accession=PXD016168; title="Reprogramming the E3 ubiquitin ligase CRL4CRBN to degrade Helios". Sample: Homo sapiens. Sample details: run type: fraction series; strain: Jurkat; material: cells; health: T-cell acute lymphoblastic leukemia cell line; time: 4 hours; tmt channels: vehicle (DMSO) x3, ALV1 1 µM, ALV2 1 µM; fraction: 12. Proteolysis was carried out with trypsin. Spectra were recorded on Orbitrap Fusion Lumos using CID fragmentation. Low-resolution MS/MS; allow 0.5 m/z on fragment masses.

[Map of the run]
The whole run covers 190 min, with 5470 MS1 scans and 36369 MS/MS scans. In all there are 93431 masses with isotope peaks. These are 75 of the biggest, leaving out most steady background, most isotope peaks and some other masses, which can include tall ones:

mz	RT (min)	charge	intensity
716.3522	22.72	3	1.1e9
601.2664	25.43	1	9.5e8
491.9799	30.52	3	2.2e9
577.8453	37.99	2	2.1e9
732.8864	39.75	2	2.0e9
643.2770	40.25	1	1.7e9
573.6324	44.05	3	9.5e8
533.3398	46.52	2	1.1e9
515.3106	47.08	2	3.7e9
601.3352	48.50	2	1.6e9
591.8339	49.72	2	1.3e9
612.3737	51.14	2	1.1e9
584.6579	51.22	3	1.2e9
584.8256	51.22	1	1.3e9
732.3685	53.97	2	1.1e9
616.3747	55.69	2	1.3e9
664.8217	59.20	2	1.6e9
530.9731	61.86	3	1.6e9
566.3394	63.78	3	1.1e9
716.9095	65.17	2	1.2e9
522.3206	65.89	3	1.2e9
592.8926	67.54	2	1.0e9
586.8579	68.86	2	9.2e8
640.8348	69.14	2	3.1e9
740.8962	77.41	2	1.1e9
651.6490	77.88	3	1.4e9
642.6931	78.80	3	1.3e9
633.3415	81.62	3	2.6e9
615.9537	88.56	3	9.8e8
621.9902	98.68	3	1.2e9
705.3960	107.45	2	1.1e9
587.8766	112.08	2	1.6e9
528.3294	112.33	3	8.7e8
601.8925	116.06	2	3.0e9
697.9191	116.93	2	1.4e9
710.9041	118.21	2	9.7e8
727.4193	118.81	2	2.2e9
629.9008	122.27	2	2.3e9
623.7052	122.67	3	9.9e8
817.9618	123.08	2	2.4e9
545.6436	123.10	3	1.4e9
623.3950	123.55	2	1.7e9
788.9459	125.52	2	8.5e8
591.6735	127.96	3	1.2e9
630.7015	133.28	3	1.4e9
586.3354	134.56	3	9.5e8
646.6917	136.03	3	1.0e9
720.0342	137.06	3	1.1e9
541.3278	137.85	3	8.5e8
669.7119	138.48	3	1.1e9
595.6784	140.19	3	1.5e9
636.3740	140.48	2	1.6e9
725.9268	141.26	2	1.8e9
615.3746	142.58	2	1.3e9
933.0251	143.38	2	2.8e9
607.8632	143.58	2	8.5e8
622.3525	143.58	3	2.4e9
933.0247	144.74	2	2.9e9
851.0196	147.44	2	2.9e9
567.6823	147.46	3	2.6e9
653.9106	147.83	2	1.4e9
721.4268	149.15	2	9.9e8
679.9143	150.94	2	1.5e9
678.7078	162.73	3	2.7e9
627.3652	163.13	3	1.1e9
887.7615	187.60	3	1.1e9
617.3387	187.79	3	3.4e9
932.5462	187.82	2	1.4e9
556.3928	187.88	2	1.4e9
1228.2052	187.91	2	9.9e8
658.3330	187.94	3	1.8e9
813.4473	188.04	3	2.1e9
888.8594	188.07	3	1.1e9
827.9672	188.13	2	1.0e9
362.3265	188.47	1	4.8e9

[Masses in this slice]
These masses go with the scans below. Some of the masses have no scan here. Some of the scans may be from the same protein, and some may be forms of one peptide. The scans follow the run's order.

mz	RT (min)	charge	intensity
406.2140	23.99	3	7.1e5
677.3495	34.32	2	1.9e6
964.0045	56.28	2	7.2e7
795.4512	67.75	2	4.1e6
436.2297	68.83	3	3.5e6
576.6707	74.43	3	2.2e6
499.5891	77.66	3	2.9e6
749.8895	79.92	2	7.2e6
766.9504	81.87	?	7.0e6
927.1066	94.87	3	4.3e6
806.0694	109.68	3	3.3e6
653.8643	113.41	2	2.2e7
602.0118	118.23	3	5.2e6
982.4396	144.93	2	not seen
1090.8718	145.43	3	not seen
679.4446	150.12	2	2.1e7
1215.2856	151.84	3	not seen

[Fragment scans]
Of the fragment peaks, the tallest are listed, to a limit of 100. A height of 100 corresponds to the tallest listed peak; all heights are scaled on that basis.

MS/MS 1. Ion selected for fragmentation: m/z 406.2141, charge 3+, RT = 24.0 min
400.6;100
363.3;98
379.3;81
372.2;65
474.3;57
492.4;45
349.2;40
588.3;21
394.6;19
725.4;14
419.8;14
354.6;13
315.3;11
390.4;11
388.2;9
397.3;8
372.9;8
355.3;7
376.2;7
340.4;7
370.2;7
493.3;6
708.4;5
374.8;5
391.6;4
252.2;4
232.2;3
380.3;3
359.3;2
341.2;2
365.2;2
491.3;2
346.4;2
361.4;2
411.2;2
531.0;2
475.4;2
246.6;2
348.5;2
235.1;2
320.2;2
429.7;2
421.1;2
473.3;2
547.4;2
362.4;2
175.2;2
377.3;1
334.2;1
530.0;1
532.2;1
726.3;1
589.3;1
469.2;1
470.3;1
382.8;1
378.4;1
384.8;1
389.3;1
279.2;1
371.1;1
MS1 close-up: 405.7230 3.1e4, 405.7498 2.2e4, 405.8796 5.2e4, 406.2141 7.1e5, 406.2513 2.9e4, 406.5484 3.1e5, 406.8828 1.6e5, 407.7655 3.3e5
Peak identities:
232.2,y2
379.3,y3
492.4,y4
315.3,y5++
372.2,y6++
359.3,b1
474.3,b2
588.3,b3
725.4,b4
363.3,b4++
419.8,b5++
708.4,b4-NH3
354.6,b4-H2O++ or b4-NH3++
400.6,precursor-H2O+++
380.3,y3 isotope
475.4,b2 isotope
589.3,b3 isotope
726.3,b4 isotope
Putative peptide: [TMT6plex]-EDNHIFGR - 0.99
Source protein: Serine protease FAM111A (FAM111A, Q96PZ2)

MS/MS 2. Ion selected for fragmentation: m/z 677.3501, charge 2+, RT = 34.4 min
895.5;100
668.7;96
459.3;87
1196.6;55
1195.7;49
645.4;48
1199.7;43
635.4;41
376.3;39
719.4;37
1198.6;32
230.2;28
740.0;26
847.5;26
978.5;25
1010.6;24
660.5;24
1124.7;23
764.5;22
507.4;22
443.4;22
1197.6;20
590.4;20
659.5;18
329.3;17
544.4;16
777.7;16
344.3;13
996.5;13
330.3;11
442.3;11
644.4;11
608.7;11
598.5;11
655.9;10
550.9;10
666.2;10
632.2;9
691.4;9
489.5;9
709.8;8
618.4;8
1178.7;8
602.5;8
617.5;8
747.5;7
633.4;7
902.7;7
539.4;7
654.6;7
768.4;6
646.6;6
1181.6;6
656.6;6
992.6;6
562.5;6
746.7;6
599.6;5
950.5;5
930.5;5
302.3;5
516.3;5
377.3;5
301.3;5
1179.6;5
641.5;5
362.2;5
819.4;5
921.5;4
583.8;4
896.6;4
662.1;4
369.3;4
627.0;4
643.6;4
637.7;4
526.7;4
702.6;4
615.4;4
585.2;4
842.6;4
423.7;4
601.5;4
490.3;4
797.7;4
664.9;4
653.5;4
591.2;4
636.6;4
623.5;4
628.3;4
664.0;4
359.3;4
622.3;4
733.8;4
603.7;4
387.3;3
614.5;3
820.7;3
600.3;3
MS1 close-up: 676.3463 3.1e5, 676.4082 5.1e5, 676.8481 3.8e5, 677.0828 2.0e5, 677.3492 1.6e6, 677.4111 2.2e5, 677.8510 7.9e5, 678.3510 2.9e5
Peak identities:
376.3,y1
507.4,y2
635.4,y3
764.5,y4
895.5,y5
1010.6,y6
344.3,b1
459.3,b2
590.4,b3
719.4,b4
847.5,b5
978.5,b6
359.3,y1-NH3
617.5,y3-H2O
618.4,y3-NH3
747.5,y4-NH3
992.6,y6-H2O
442.3,b2-NH3
691.4,a4
819.4,a5
950.5,a6
668.7,precursor-H2O++
377.3,y1 isotope
591.2,b3 isotope
896.6,y5 isotope
Putative peptide: [TMT6plex]-NDMEQMK[TMT6plex] - 0.99
Source protein: RNA-binding protein 10 (RBM10, P98175)

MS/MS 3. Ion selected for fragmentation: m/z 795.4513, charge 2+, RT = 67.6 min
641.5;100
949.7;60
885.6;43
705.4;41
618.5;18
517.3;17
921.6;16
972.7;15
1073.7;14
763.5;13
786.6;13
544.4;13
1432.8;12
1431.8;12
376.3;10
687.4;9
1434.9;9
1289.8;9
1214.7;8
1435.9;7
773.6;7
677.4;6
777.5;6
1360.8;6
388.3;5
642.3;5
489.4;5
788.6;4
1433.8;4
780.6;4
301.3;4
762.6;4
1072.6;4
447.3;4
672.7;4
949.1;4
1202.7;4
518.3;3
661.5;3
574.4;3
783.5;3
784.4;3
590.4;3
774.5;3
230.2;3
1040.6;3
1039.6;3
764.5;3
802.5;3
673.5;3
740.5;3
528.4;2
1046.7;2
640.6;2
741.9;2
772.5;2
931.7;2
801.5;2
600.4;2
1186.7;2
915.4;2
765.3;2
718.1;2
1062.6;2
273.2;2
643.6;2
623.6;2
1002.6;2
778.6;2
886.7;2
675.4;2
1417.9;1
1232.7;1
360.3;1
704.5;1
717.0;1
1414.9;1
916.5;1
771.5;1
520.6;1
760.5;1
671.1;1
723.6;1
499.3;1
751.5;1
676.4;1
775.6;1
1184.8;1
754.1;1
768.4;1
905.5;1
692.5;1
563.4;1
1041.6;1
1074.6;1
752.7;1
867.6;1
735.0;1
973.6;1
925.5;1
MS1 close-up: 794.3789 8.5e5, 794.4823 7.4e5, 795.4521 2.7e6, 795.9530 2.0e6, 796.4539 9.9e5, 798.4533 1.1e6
Peak identities:
376.3,y1
447.3,y2
544.4,y3
641.5,y4
788.6,y5
885.6,y6
972.7,y7
1073.7,y8
1202.7,y9
1289.8,y10
301.3,b1
388.3,b2
517.3,b3
618.5,b4
705.4,b5
802.5,b6
949.7,b7
1046.7,b8
1214.7,b10
528.4,y8-H2O++
687.4,b5-H2O
489.4,a3
590.4,a4
677.4,a5
921.6,a7
786.6,precursor-H2O++
518.3,b3 isotope
886.7,y6 isotope
973.6,y7 isotope
1074.6,y8 isotope
Putative peptide: [TMT6plex]-ASETSPFPPAK[TMT6plex] - 0.99
Source protein: Protein CUSTOS (CUSTOS, Q96C57)

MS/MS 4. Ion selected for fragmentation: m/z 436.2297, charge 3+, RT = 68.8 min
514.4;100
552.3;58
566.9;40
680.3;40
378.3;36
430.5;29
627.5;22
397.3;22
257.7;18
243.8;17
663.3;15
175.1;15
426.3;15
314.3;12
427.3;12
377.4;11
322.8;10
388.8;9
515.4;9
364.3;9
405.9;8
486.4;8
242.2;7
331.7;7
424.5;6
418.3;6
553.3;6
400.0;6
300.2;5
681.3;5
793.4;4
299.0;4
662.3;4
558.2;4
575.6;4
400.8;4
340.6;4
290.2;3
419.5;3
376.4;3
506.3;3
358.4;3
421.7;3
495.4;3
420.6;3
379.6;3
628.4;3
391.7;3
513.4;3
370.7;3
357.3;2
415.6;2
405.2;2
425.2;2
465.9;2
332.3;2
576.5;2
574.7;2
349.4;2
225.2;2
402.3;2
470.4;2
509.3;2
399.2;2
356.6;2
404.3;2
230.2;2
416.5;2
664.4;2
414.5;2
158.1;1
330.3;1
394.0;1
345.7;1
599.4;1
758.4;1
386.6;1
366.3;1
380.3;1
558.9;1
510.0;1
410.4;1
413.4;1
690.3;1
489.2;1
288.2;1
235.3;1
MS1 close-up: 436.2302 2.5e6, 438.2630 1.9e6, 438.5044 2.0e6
Peak identities:
175.1,y1
290.2,y2
552.3,y4
680.3,y5
793.4,y6
397.3,y6++
465.9,y7++
377.4,b1
514.4,b2
257.7,b2++
627.5,b3
314.3,b3++
378.3,b4++
566.9,b7++
662.3,y5-H2O
663.3,y5-NH3
486.4,a2
430.5,precursor-H2O+++
515.4,b2 isotope
553.3,y4 isotope
628.4,b3 isotope
664.4,y5-NH3 isotope
681.3,y5 isotope
Putative peptide: [TMT6plex]-FHLQDFDR - 0.98
Source protein: Transmembrane protein 17 (TMEM17, Q86X19)

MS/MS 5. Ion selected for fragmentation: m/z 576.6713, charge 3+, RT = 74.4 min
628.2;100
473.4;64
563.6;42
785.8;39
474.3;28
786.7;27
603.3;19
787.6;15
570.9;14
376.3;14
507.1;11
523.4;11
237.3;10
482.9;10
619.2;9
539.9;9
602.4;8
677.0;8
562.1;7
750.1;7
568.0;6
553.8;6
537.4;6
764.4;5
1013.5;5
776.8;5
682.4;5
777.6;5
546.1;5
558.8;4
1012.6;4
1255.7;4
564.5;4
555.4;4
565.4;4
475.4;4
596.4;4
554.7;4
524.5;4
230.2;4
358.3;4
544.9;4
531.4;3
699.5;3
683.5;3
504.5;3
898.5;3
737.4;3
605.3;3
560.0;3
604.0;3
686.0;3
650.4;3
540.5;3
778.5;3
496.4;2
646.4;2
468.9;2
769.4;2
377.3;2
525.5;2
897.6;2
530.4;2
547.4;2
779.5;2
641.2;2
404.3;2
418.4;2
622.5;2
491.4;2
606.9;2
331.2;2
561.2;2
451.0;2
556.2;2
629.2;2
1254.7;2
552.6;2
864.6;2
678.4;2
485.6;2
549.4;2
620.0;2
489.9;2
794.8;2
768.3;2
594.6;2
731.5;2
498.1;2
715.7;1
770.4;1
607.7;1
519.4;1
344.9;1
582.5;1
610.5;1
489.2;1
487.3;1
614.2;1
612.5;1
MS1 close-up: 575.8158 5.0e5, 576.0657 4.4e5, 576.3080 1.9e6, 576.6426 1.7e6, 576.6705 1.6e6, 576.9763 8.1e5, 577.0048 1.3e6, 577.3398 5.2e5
Peak identities:
331.2,y2
563.6,y10++
686.0,y12++
358.3,b1
473.4,b2
237.3,b2++
602.4,b3
677.0,y12-H2O++
570.9,precursor-H2O+++
474.3,b2 isotope
Putative peptide: [TMT6plex]-QDELIVLNVSGRR - 0.98
Source protein: A-type voltage-gated potassium channel KCND3 (KCND3, Q9UK17)

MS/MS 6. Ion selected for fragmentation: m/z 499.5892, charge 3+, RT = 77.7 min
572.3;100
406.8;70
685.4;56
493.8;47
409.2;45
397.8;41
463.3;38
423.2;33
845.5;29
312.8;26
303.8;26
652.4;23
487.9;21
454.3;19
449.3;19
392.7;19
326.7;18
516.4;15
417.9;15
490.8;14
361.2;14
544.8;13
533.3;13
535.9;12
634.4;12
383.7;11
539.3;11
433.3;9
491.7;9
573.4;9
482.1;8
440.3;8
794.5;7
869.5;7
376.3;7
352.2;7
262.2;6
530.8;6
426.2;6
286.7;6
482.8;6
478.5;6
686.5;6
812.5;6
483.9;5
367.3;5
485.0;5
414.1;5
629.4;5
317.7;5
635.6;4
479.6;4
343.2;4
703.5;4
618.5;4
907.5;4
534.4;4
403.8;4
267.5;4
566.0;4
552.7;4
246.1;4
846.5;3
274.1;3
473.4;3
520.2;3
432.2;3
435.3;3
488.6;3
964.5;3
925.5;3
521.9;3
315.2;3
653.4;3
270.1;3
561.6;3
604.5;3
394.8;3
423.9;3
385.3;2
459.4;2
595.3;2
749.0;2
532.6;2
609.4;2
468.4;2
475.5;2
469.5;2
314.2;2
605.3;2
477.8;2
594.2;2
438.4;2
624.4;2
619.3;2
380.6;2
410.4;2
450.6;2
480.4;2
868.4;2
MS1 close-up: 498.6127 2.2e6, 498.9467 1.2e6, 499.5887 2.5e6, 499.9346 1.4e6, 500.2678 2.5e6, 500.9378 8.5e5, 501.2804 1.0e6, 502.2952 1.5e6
Peak identities:
262.2,y2
409.2,y3
572.3,y4
685.4,y5
343.2,y5++
845.5,y6
423.2,y6++
367.3,b1
539.3,b3
652.4,b4
326.7,b4++
812.5,b5
406.8,b5++
925.5,b6
463.3,b6++
544.8,b7++
634.4,b4-H2O
397.8,b5-H2O++
535.9,b7-H2O++
454.3,a2 or b6-H2O++
493.8,precursor-H2O+++
573.4,y4 isotope
653.4,b4 isotope
686.5,y5 isotope
846.5,y6 isotope
Putative peptide: [TMT6plex]-HN[Deamidated]GIC[Carbamidomethyl]IYFSR - 0.98
Source protein: Nuclear pore complex protein Nup155 (NUP155, O75694)

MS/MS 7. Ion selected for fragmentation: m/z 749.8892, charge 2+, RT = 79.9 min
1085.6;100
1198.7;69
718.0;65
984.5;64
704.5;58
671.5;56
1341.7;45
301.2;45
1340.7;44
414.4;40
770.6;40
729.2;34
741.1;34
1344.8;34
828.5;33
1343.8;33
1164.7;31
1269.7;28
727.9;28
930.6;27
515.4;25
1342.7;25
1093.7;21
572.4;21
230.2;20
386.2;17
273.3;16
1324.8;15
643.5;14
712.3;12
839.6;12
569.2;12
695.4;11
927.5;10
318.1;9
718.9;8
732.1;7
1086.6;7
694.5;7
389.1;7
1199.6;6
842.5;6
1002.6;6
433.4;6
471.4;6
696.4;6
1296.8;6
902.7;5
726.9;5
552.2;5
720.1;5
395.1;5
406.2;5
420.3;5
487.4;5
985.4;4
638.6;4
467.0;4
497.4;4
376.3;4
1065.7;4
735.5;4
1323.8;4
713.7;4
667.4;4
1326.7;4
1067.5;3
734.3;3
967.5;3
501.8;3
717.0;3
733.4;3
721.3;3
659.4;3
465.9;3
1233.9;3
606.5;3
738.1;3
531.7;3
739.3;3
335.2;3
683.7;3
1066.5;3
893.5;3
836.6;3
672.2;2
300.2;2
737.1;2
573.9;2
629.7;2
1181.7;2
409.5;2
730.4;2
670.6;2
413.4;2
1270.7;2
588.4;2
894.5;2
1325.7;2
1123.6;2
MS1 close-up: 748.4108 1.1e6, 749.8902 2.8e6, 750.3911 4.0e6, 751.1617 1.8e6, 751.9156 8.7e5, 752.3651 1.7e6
Peak identities:
335.2,y2
406.2,y3
569.2,y4
729.2,y5
828.5,y6
927.5,y7
984.5,y8
1085.6,y9
1198.7,y10
301.2,b1
414.4,b2
515.4,b3
572.4,b4
671.5,b5
770.6,b6
930.6,b7
1093.7,b8
1164.7,b9
1324.8,b10
318.1,y2-NH3
712.3,y5-NH3
967.5,y8-NH3
1067.5,y9-H2O
1181.7,y10-NH3
497.4,b3-H2O
273.3,a1
487.4,a3
643.5,a5
1065.7,a8
741.1,precursor-H2O++
985.4,y8 isotope
1086.6,y9 isotope
1199.6,y10 isotope
1325.7,b10 isotope
Putative peptide: [TMT6plex]-AITGVVC[Carbamidomethyl]YAC[Carbamidomethyl]R - 0.99
Source protein: Serine/threonine-protein kinase TBK1 (TBK1, Q9UHD2)

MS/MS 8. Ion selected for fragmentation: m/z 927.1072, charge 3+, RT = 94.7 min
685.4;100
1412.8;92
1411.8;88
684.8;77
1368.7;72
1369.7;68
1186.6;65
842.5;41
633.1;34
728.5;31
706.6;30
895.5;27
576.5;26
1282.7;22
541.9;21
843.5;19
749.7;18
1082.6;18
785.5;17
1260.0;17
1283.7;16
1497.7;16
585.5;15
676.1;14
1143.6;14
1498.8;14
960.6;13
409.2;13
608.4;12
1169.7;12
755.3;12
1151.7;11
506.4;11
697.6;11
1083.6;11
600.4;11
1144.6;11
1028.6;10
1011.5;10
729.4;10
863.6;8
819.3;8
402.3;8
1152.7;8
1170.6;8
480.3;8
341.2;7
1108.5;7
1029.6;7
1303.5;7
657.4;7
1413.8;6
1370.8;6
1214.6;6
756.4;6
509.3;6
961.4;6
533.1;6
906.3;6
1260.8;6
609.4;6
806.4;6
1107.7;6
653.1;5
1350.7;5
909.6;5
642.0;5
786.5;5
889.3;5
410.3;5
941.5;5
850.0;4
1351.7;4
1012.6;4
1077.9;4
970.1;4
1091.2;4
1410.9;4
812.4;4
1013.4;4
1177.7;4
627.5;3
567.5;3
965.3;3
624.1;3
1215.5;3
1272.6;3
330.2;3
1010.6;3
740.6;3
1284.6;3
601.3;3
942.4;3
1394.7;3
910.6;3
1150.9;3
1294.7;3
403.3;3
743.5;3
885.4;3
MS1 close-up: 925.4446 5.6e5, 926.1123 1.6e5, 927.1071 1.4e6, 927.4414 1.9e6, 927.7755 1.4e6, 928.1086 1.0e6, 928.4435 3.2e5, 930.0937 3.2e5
Peak identities:
409.2,y3
480.3,y4
608.4,y5
842.5,y7
941.5,y8
1028.6,y9
1143.6,y10
1214.6,y11
1368.7,y13
684.8,y13++
1497.7,y14
749.7,y14++
402.3,b2
600.4,b4
657.4,b5
728.5,b6
785.5,b7
1011.5,b9
1082.6,b10
541.9,b10++
1169.7,b11
585.5,b11++
1282.7,b12
1411.8,b13
706.6,b13++
819.3,b16++
1260.0,b24++
1010.6,y9-H2O
1350.7,y13-H2O
676.1,y13-H2O++
1151.7,b11-H2O
697.6,b13-H2O++
960.6,b19-H2O++
755.3,y6 or b14++
403.3,b2 isotope
410.3,y3 isotope
601.3,b4 isotope
609.4,y5 isotope
729.4,b6 isotope
786.5,b7 isotope
843.5,y7 isotope
942.4,y8 isotope
1012.6,b9 isotope
1029.6,y9 isotope
1083.6,b10 isotope
1144.6,y10 isotope
1152.7,b11-H2O isotope
1170.6,b11 isotope
1215.5,y11 isotope
1283.7,b12 isotope
1369.7,y13 isotope
1412.8,b13 isotope
1498.8,y14 isotope
Putative peptide: [TMT6plex]-GDPTGAGPEASLEPGADSVSM[Oxidation]QAFSR - 0.99
Source protein: RNA-binding protein 10 (RBM10, P98175)

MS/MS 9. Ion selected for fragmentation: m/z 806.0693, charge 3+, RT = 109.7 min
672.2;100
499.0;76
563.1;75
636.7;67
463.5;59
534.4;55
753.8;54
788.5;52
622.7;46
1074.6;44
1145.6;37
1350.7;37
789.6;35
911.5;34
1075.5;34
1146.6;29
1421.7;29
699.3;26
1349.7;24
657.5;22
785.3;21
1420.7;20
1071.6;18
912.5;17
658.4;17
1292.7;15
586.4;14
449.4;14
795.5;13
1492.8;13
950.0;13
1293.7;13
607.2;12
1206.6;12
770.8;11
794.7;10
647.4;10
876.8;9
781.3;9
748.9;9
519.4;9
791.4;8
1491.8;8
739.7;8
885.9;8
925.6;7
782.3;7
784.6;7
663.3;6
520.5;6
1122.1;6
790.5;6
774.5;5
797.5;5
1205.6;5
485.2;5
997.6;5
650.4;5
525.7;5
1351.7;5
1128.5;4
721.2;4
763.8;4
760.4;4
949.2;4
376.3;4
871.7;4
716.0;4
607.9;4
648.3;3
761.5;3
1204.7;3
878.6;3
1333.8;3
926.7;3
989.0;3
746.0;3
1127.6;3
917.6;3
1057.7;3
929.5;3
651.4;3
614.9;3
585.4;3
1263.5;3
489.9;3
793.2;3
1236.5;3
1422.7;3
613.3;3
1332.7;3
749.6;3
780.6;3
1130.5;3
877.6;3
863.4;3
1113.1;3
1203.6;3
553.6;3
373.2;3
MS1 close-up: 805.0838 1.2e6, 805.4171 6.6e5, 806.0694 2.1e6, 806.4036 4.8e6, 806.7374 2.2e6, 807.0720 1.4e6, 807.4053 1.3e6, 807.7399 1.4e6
Peak identities:
519.4,y4
647.4,y5
911.5,y7
1074.6,y8
1145.6,y9
1292.7,y10
1349.7,y11
1420.7,y12
1491.8,y13
586.4,b4
657.5,b5
788.5,b6
925.6,b7
463.5,b7++
499.0,b8++
534.4,b9++
563.1,b10++
636.7,b11++
672.2,b12++
753.8,b13++
950.0,b16++
1127.6,y9-H2O
1332.7,y11-NH3
876.8,b15-H2O++
648.3,y5 isotope
789.6,b6 isotope
912.5,y7 isotope
926.7,b7 isotope
1075.5,y8 isotope
1146.6,y9 isotope
1293.7,y10 isotope
Putative peptide: [TMT6plex]-GSLVAMHAAGFAYTYQNETR - 0.99
Source protein: Serine protease FAM111A (FAM111A, Q96PZ2)

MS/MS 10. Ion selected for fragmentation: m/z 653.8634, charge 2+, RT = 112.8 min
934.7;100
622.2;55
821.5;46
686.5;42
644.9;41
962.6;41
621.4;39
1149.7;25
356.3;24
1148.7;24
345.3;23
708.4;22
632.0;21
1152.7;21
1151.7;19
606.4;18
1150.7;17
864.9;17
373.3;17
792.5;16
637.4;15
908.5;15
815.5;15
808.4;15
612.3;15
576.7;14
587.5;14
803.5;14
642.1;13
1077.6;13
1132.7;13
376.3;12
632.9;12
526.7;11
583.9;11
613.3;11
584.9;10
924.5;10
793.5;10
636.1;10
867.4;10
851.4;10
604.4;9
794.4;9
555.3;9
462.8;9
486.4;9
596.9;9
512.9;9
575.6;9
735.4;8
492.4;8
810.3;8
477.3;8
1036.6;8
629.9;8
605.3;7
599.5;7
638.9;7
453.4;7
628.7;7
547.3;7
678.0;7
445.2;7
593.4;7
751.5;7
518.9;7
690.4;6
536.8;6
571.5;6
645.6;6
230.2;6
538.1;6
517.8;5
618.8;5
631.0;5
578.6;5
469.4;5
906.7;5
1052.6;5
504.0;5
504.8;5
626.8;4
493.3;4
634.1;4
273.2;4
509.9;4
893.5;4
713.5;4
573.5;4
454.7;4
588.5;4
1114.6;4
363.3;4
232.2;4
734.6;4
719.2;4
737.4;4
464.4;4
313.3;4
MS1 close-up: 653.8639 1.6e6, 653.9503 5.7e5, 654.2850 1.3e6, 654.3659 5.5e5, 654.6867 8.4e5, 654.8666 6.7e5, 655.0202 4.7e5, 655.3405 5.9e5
Peak identities:
373.3,y3
486.4,y4
599.5,y5
686.5,y6
815.5,y7
962.6,y8
345.3,b1
492.4,b2
621.4,b3
708.4,b4
821.5,b5
934.7,b6
1132.7,b8
356.3,y3-NH3
469.4,y4-NH3
690.4,b4-H2O
803.5,b5-H2O
1114.6,b8-H2O
464.4,a2
593.4,a3
644.9,precursor-H2O++
Putative peptide: [TMT6plex]-DFESILPTR - 0.99
Source protein: Centrosome-associated protein 350 (CEP350, Q5VT06)

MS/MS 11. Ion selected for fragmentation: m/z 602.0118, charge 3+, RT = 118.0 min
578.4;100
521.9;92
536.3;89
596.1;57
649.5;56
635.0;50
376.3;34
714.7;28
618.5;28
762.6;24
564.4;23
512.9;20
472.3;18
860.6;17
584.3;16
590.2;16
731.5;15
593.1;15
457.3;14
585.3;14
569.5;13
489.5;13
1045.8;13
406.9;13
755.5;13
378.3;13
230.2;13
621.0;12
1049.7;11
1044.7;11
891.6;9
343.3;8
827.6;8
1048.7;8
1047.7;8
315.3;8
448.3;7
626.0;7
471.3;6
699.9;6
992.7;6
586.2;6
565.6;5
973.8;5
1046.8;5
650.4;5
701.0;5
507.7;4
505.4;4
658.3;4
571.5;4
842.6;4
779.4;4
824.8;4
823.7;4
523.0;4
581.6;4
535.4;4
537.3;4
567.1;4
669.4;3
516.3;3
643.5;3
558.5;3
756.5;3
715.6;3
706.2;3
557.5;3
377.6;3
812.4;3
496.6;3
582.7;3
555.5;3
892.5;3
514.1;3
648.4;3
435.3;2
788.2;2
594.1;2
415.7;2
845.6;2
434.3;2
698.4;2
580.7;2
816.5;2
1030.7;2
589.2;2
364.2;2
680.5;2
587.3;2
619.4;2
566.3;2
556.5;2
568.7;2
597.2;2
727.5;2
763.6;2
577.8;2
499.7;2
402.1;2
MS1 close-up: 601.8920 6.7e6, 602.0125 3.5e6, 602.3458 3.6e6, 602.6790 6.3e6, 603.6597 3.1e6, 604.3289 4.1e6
Peak identities:
376.3,y1
536.3,y2
649.5,y3
762.6,y4
891.6,y5
992.7,y6
1049.7,y7
471.3,b3
618.5,b4
755.5,b5
378.3,b5++
406.9,b6++
457.3,b7++
521.9,b8++
578.4,b9++
635.0,b10++
512.9,b8-H2O++
569.5,b9-H2O++
596.1,precursor-H2O+++
537.3,y2 isotope
619.4,b4 isotope
650.4,y3 isotope
756.5,b5 isotope
763.6,y4 isotope
892.5,y5 isotope
Putative peptide: [TMT6plex]-AGLFHGTELLC[Carbamidomethyl]K[TMT6plex] - 0.99
Source protein: Phosphatidylinositol 4,5-bisphosphate 3-kinase catalytic subunit beta isoform (PIK3CB, P42338)

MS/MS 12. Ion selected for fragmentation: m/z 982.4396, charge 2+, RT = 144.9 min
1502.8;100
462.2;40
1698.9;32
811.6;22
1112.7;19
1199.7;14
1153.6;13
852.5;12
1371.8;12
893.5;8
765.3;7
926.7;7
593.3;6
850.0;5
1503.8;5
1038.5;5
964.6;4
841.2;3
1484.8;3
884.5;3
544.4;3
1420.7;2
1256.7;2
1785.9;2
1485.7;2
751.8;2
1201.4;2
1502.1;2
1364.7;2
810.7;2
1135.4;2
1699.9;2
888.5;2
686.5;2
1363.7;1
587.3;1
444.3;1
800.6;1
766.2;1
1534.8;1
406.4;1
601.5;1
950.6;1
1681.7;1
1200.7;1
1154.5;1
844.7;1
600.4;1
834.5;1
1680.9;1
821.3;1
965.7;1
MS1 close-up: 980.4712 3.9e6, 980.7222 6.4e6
Peak identities:
462.2,y4
593.3,y5
765.3,y7
852.5,y8
1038.5,y9
1153.6,y10
1420.7,y13
544.4,b3
811.6,b6
926.7,b7
1112.7,b8
1199.7,b9
1256.7,b10
1371.8,b11
1502.8,b12
1698.9,b14
1785.9,b15
834.5,y8-H2O
1484.8,b12-H2O
1680.9,b14-H2O
766.2,y7 isotope
1154.5,y10 isotope
1200.7,b9 isotope
1503.8,b12 isotope
1681.7,b14-H2O isotope
1699.9,b14 isotope
Putative peptide: [TMT6plex]-AENGPIDWSGDMPVSC[Carbamidomethyl] - 0.99
Source protein: Serine/threonine-protein kinase TBK1 (TBK1, Q9UHD2)

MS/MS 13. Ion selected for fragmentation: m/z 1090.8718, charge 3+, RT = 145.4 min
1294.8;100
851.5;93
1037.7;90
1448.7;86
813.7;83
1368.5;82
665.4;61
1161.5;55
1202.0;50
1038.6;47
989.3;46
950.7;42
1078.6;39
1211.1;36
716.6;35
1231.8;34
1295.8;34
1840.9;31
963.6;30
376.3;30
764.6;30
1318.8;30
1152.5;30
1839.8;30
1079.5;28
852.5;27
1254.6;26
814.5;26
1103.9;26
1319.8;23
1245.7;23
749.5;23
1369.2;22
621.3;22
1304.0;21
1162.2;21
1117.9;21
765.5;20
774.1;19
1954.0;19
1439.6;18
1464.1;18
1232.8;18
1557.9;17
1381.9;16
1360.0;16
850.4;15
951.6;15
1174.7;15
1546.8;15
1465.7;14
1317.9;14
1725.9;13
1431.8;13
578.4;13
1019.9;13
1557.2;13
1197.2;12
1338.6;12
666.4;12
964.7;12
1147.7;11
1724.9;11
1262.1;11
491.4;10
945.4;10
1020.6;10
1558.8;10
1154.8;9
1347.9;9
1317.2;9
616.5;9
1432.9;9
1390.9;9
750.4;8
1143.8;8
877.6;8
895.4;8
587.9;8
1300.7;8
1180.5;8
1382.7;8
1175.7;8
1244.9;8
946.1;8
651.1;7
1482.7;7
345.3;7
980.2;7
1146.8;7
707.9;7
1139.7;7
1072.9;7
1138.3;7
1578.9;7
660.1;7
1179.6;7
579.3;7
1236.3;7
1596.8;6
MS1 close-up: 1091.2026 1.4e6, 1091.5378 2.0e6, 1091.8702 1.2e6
Peak identities:
376.3,y1
491.4,y2
578.4,y3
665.4,y4
764.6,y5
851.5,y6
950.7,y7
1037.7,y8
1174.7,y9
1231.8,y10
616.5,y10++
1318.8,y11
1431.8,y12
716.6,y12++
1546.8,y13
774.1,y13++
895.4,y15++
989.3,y17++
1154.8,y20++
1262.1,y22++
1464.1,y25++
345.3,b1
621.3,b3
749.5,b4
850.4,b5
963.6,b6
1078.6,b7
1179.6,b8
1482.7,b11
1724.9,b13
1839.8,b14
1117.9,b18++
1161.5,b19++
1304.0,b22++
1390.9,b24++
1300.7,y11-H2O
980.2,y17-H2O++
1465.7,b11-NH3
1578.9,b12-NH3
1211.1,y21++ or b20++
1294.8,b9 or b22-H2O++
666.4,y4 isotope
750.4,b4 isotope
852.5,y6 isotope
951.6,y7 isotope
964.7,b6 isotope
1038.6,y8 isotope
1079.5,b7 isotope
1175.7,y9 isotope
1232.8,y10 isotope
1319.8,y11 isotope
1432.9,y12 isotope
1725.9,b13 isotope
1840.9,b14 isotope
Putative peptide: [TMT6plex]-DFEQTLDTDSTLEDLSGHSVSVSSDK[TMT6plex] - 0.99
Source protein: Centrosome-associated protein 350 (CEP350, Q5VT06)

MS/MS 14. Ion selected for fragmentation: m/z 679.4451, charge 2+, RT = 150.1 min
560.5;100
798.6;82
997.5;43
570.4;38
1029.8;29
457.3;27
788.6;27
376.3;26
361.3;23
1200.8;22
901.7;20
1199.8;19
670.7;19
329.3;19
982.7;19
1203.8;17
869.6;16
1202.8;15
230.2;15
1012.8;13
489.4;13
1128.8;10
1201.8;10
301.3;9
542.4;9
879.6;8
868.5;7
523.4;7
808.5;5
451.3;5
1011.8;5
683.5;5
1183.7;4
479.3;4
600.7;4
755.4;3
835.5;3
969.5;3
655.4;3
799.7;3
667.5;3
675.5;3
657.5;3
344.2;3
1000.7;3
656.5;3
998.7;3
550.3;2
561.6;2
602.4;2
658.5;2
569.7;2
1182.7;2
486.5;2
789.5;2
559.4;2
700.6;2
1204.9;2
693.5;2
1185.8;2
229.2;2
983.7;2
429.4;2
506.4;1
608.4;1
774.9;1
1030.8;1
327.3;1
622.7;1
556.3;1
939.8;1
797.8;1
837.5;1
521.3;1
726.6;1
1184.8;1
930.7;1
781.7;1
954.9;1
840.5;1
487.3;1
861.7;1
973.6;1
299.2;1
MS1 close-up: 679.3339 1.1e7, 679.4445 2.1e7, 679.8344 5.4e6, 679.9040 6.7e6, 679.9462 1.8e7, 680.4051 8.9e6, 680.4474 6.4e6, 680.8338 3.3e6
Peak identities:
376.3,y1
489.4,y2
560.5,y3
675.5,y4
788.6,y5
901.7,y6
451.3,y6++
1029.8,y7
329.3,b1
457.3,b2
570.4,b3
683.5,b4
798.6,b5
869.6,b6
982.7,b7
657.5,y4-H2O
1011.8,y7-H2O
1012.8,y7-NH3
301.3,a1
542.4,a3 or y3-H2O
670.7,precursor-H2O++
561.6,y3 isotope
789.5,y5 isotope
799.7,b5 isotope
983.7,b7 isotope
1030.8,y7 isotope
Putative peptide: [TMT6plex]-VQLIDALK[TMT6plex] - 0.99
Source protein: BBSome complex member BBS7 (BBS7, Q8IWZ6)

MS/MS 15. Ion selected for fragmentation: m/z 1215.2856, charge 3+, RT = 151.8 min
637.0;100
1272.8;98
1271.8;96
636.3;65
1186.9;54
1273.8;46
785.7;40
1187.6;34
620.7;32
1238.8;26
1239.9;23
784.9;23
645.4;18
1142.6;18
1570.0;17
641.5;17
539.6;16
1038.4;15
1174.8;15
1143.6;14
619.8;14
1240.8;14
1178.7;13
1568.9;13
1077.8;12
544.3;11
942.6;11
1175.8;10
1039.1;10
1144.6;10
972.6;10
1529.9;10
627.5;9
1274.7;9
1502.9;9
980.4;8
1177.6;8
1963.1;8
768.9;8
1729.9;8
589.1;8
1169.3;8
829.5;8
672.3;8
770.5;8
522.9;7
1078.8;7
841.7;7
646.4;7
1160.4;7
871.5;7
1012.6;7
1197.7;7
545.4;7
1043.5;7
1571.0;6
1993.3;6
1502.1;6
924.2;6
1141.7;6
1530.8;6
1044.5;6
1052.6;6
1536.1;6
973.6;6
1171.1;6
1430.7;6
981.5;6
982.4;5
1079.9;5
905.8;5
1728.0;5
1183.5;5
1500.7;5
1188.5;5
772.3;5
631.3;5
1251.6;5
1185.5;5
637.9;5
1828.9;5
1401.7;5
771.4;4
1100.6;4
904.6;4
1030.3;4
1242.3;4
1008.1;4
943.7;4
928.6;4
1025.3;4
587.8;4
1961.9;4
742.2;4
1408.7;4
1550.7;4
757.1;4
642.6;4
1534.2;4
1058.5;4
Peak identities: -
Putative peptide: unknown

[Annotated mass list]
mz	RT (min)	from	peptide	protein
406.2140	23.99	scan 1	[TMT6plex]-EDNHIFGR	FAM111A
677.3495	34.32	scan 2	[TMT6plex]-NDMEQMK[TMT6plex]	RBM10
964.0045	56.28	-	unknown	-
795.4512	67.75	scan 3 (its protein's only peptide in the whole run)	[TMT6plex]-ASETSPFPPAK[TMT6plex]	CUSTOS (rests on one peptide)
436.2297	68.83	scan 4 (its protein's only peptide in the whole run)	[TMT6plex]-FHLQDFDR	TMEM17 (rests on one peptide)
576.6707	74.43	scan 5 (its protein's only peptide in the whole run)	[TMT6plex]-QDELIVLNVSGRR	KCND3 (rests on one peptide)
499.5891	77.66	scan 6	[TMT6plex]-HN[Deamidated]GIC[Carbamidomethyl]IYFSR	NUP155
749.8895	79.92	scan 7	[TMT6plex]-AITGVVC[Carbamidomethyl]YAC[Carbamidomethyl]R	TBK1
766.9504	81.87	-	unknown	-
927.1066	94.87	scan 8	[TMT6plex]-GDPTGAGPEASLEPGADSVSM[Oxidation]QAFSR	RBM10
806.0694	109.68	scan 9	[TMT6plex]-GSLVAMHAAGFAYTYQNETR	FAM111A
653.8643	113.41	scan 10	[TMT6plex]-DFESILPTR	CEP350
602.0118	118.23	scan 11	[TMT6plex]-AGLFHGTELLC[Carbamidomethyl]K[TMT6plex]	PIK3CB
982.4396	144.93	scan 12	[TMT6plex]-AENGPIDWSGDMPVSC[Carbamidomethyl]	TBK1
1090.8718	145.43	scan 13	[TMT6plex]-DFEQTLDTDSTLEDLSGHSVSVSSDK[TMT6plex]	CEP350
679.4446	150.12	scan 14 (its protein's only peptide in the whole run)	[TMT6plex]-VQLIDALK[TMT6plex]	BBS7 (rests on one peptide)
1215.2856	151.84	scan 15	unknown	-

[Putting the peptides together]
- Scans 1 and 9: 2 peptides of Serine protease FAM111A (FAM111A, Q96PZ2). These scans cover residues 166-173 and 550-569 of its 611 residues.
- Scans 2 and 8: 2 peptides of RNA-binding protein 10 (RBM10, P98175). These scans cover residues 473-498 and 807-813 of its 930 residues.
- Scans 7 and 12: 2 peptides of Serine/threonine-protein kinase TBK1 (TBK1, Q9UHD2). These scans cover residues 252-267 and 417-427 of its 729 residues.
- Scans 10 and 13: 2 peptides of Centrosome-associated protein 350 (CEP350, Q5VT06). These scans cover residues 774-782 and 1222-1247 of its 3117 residues.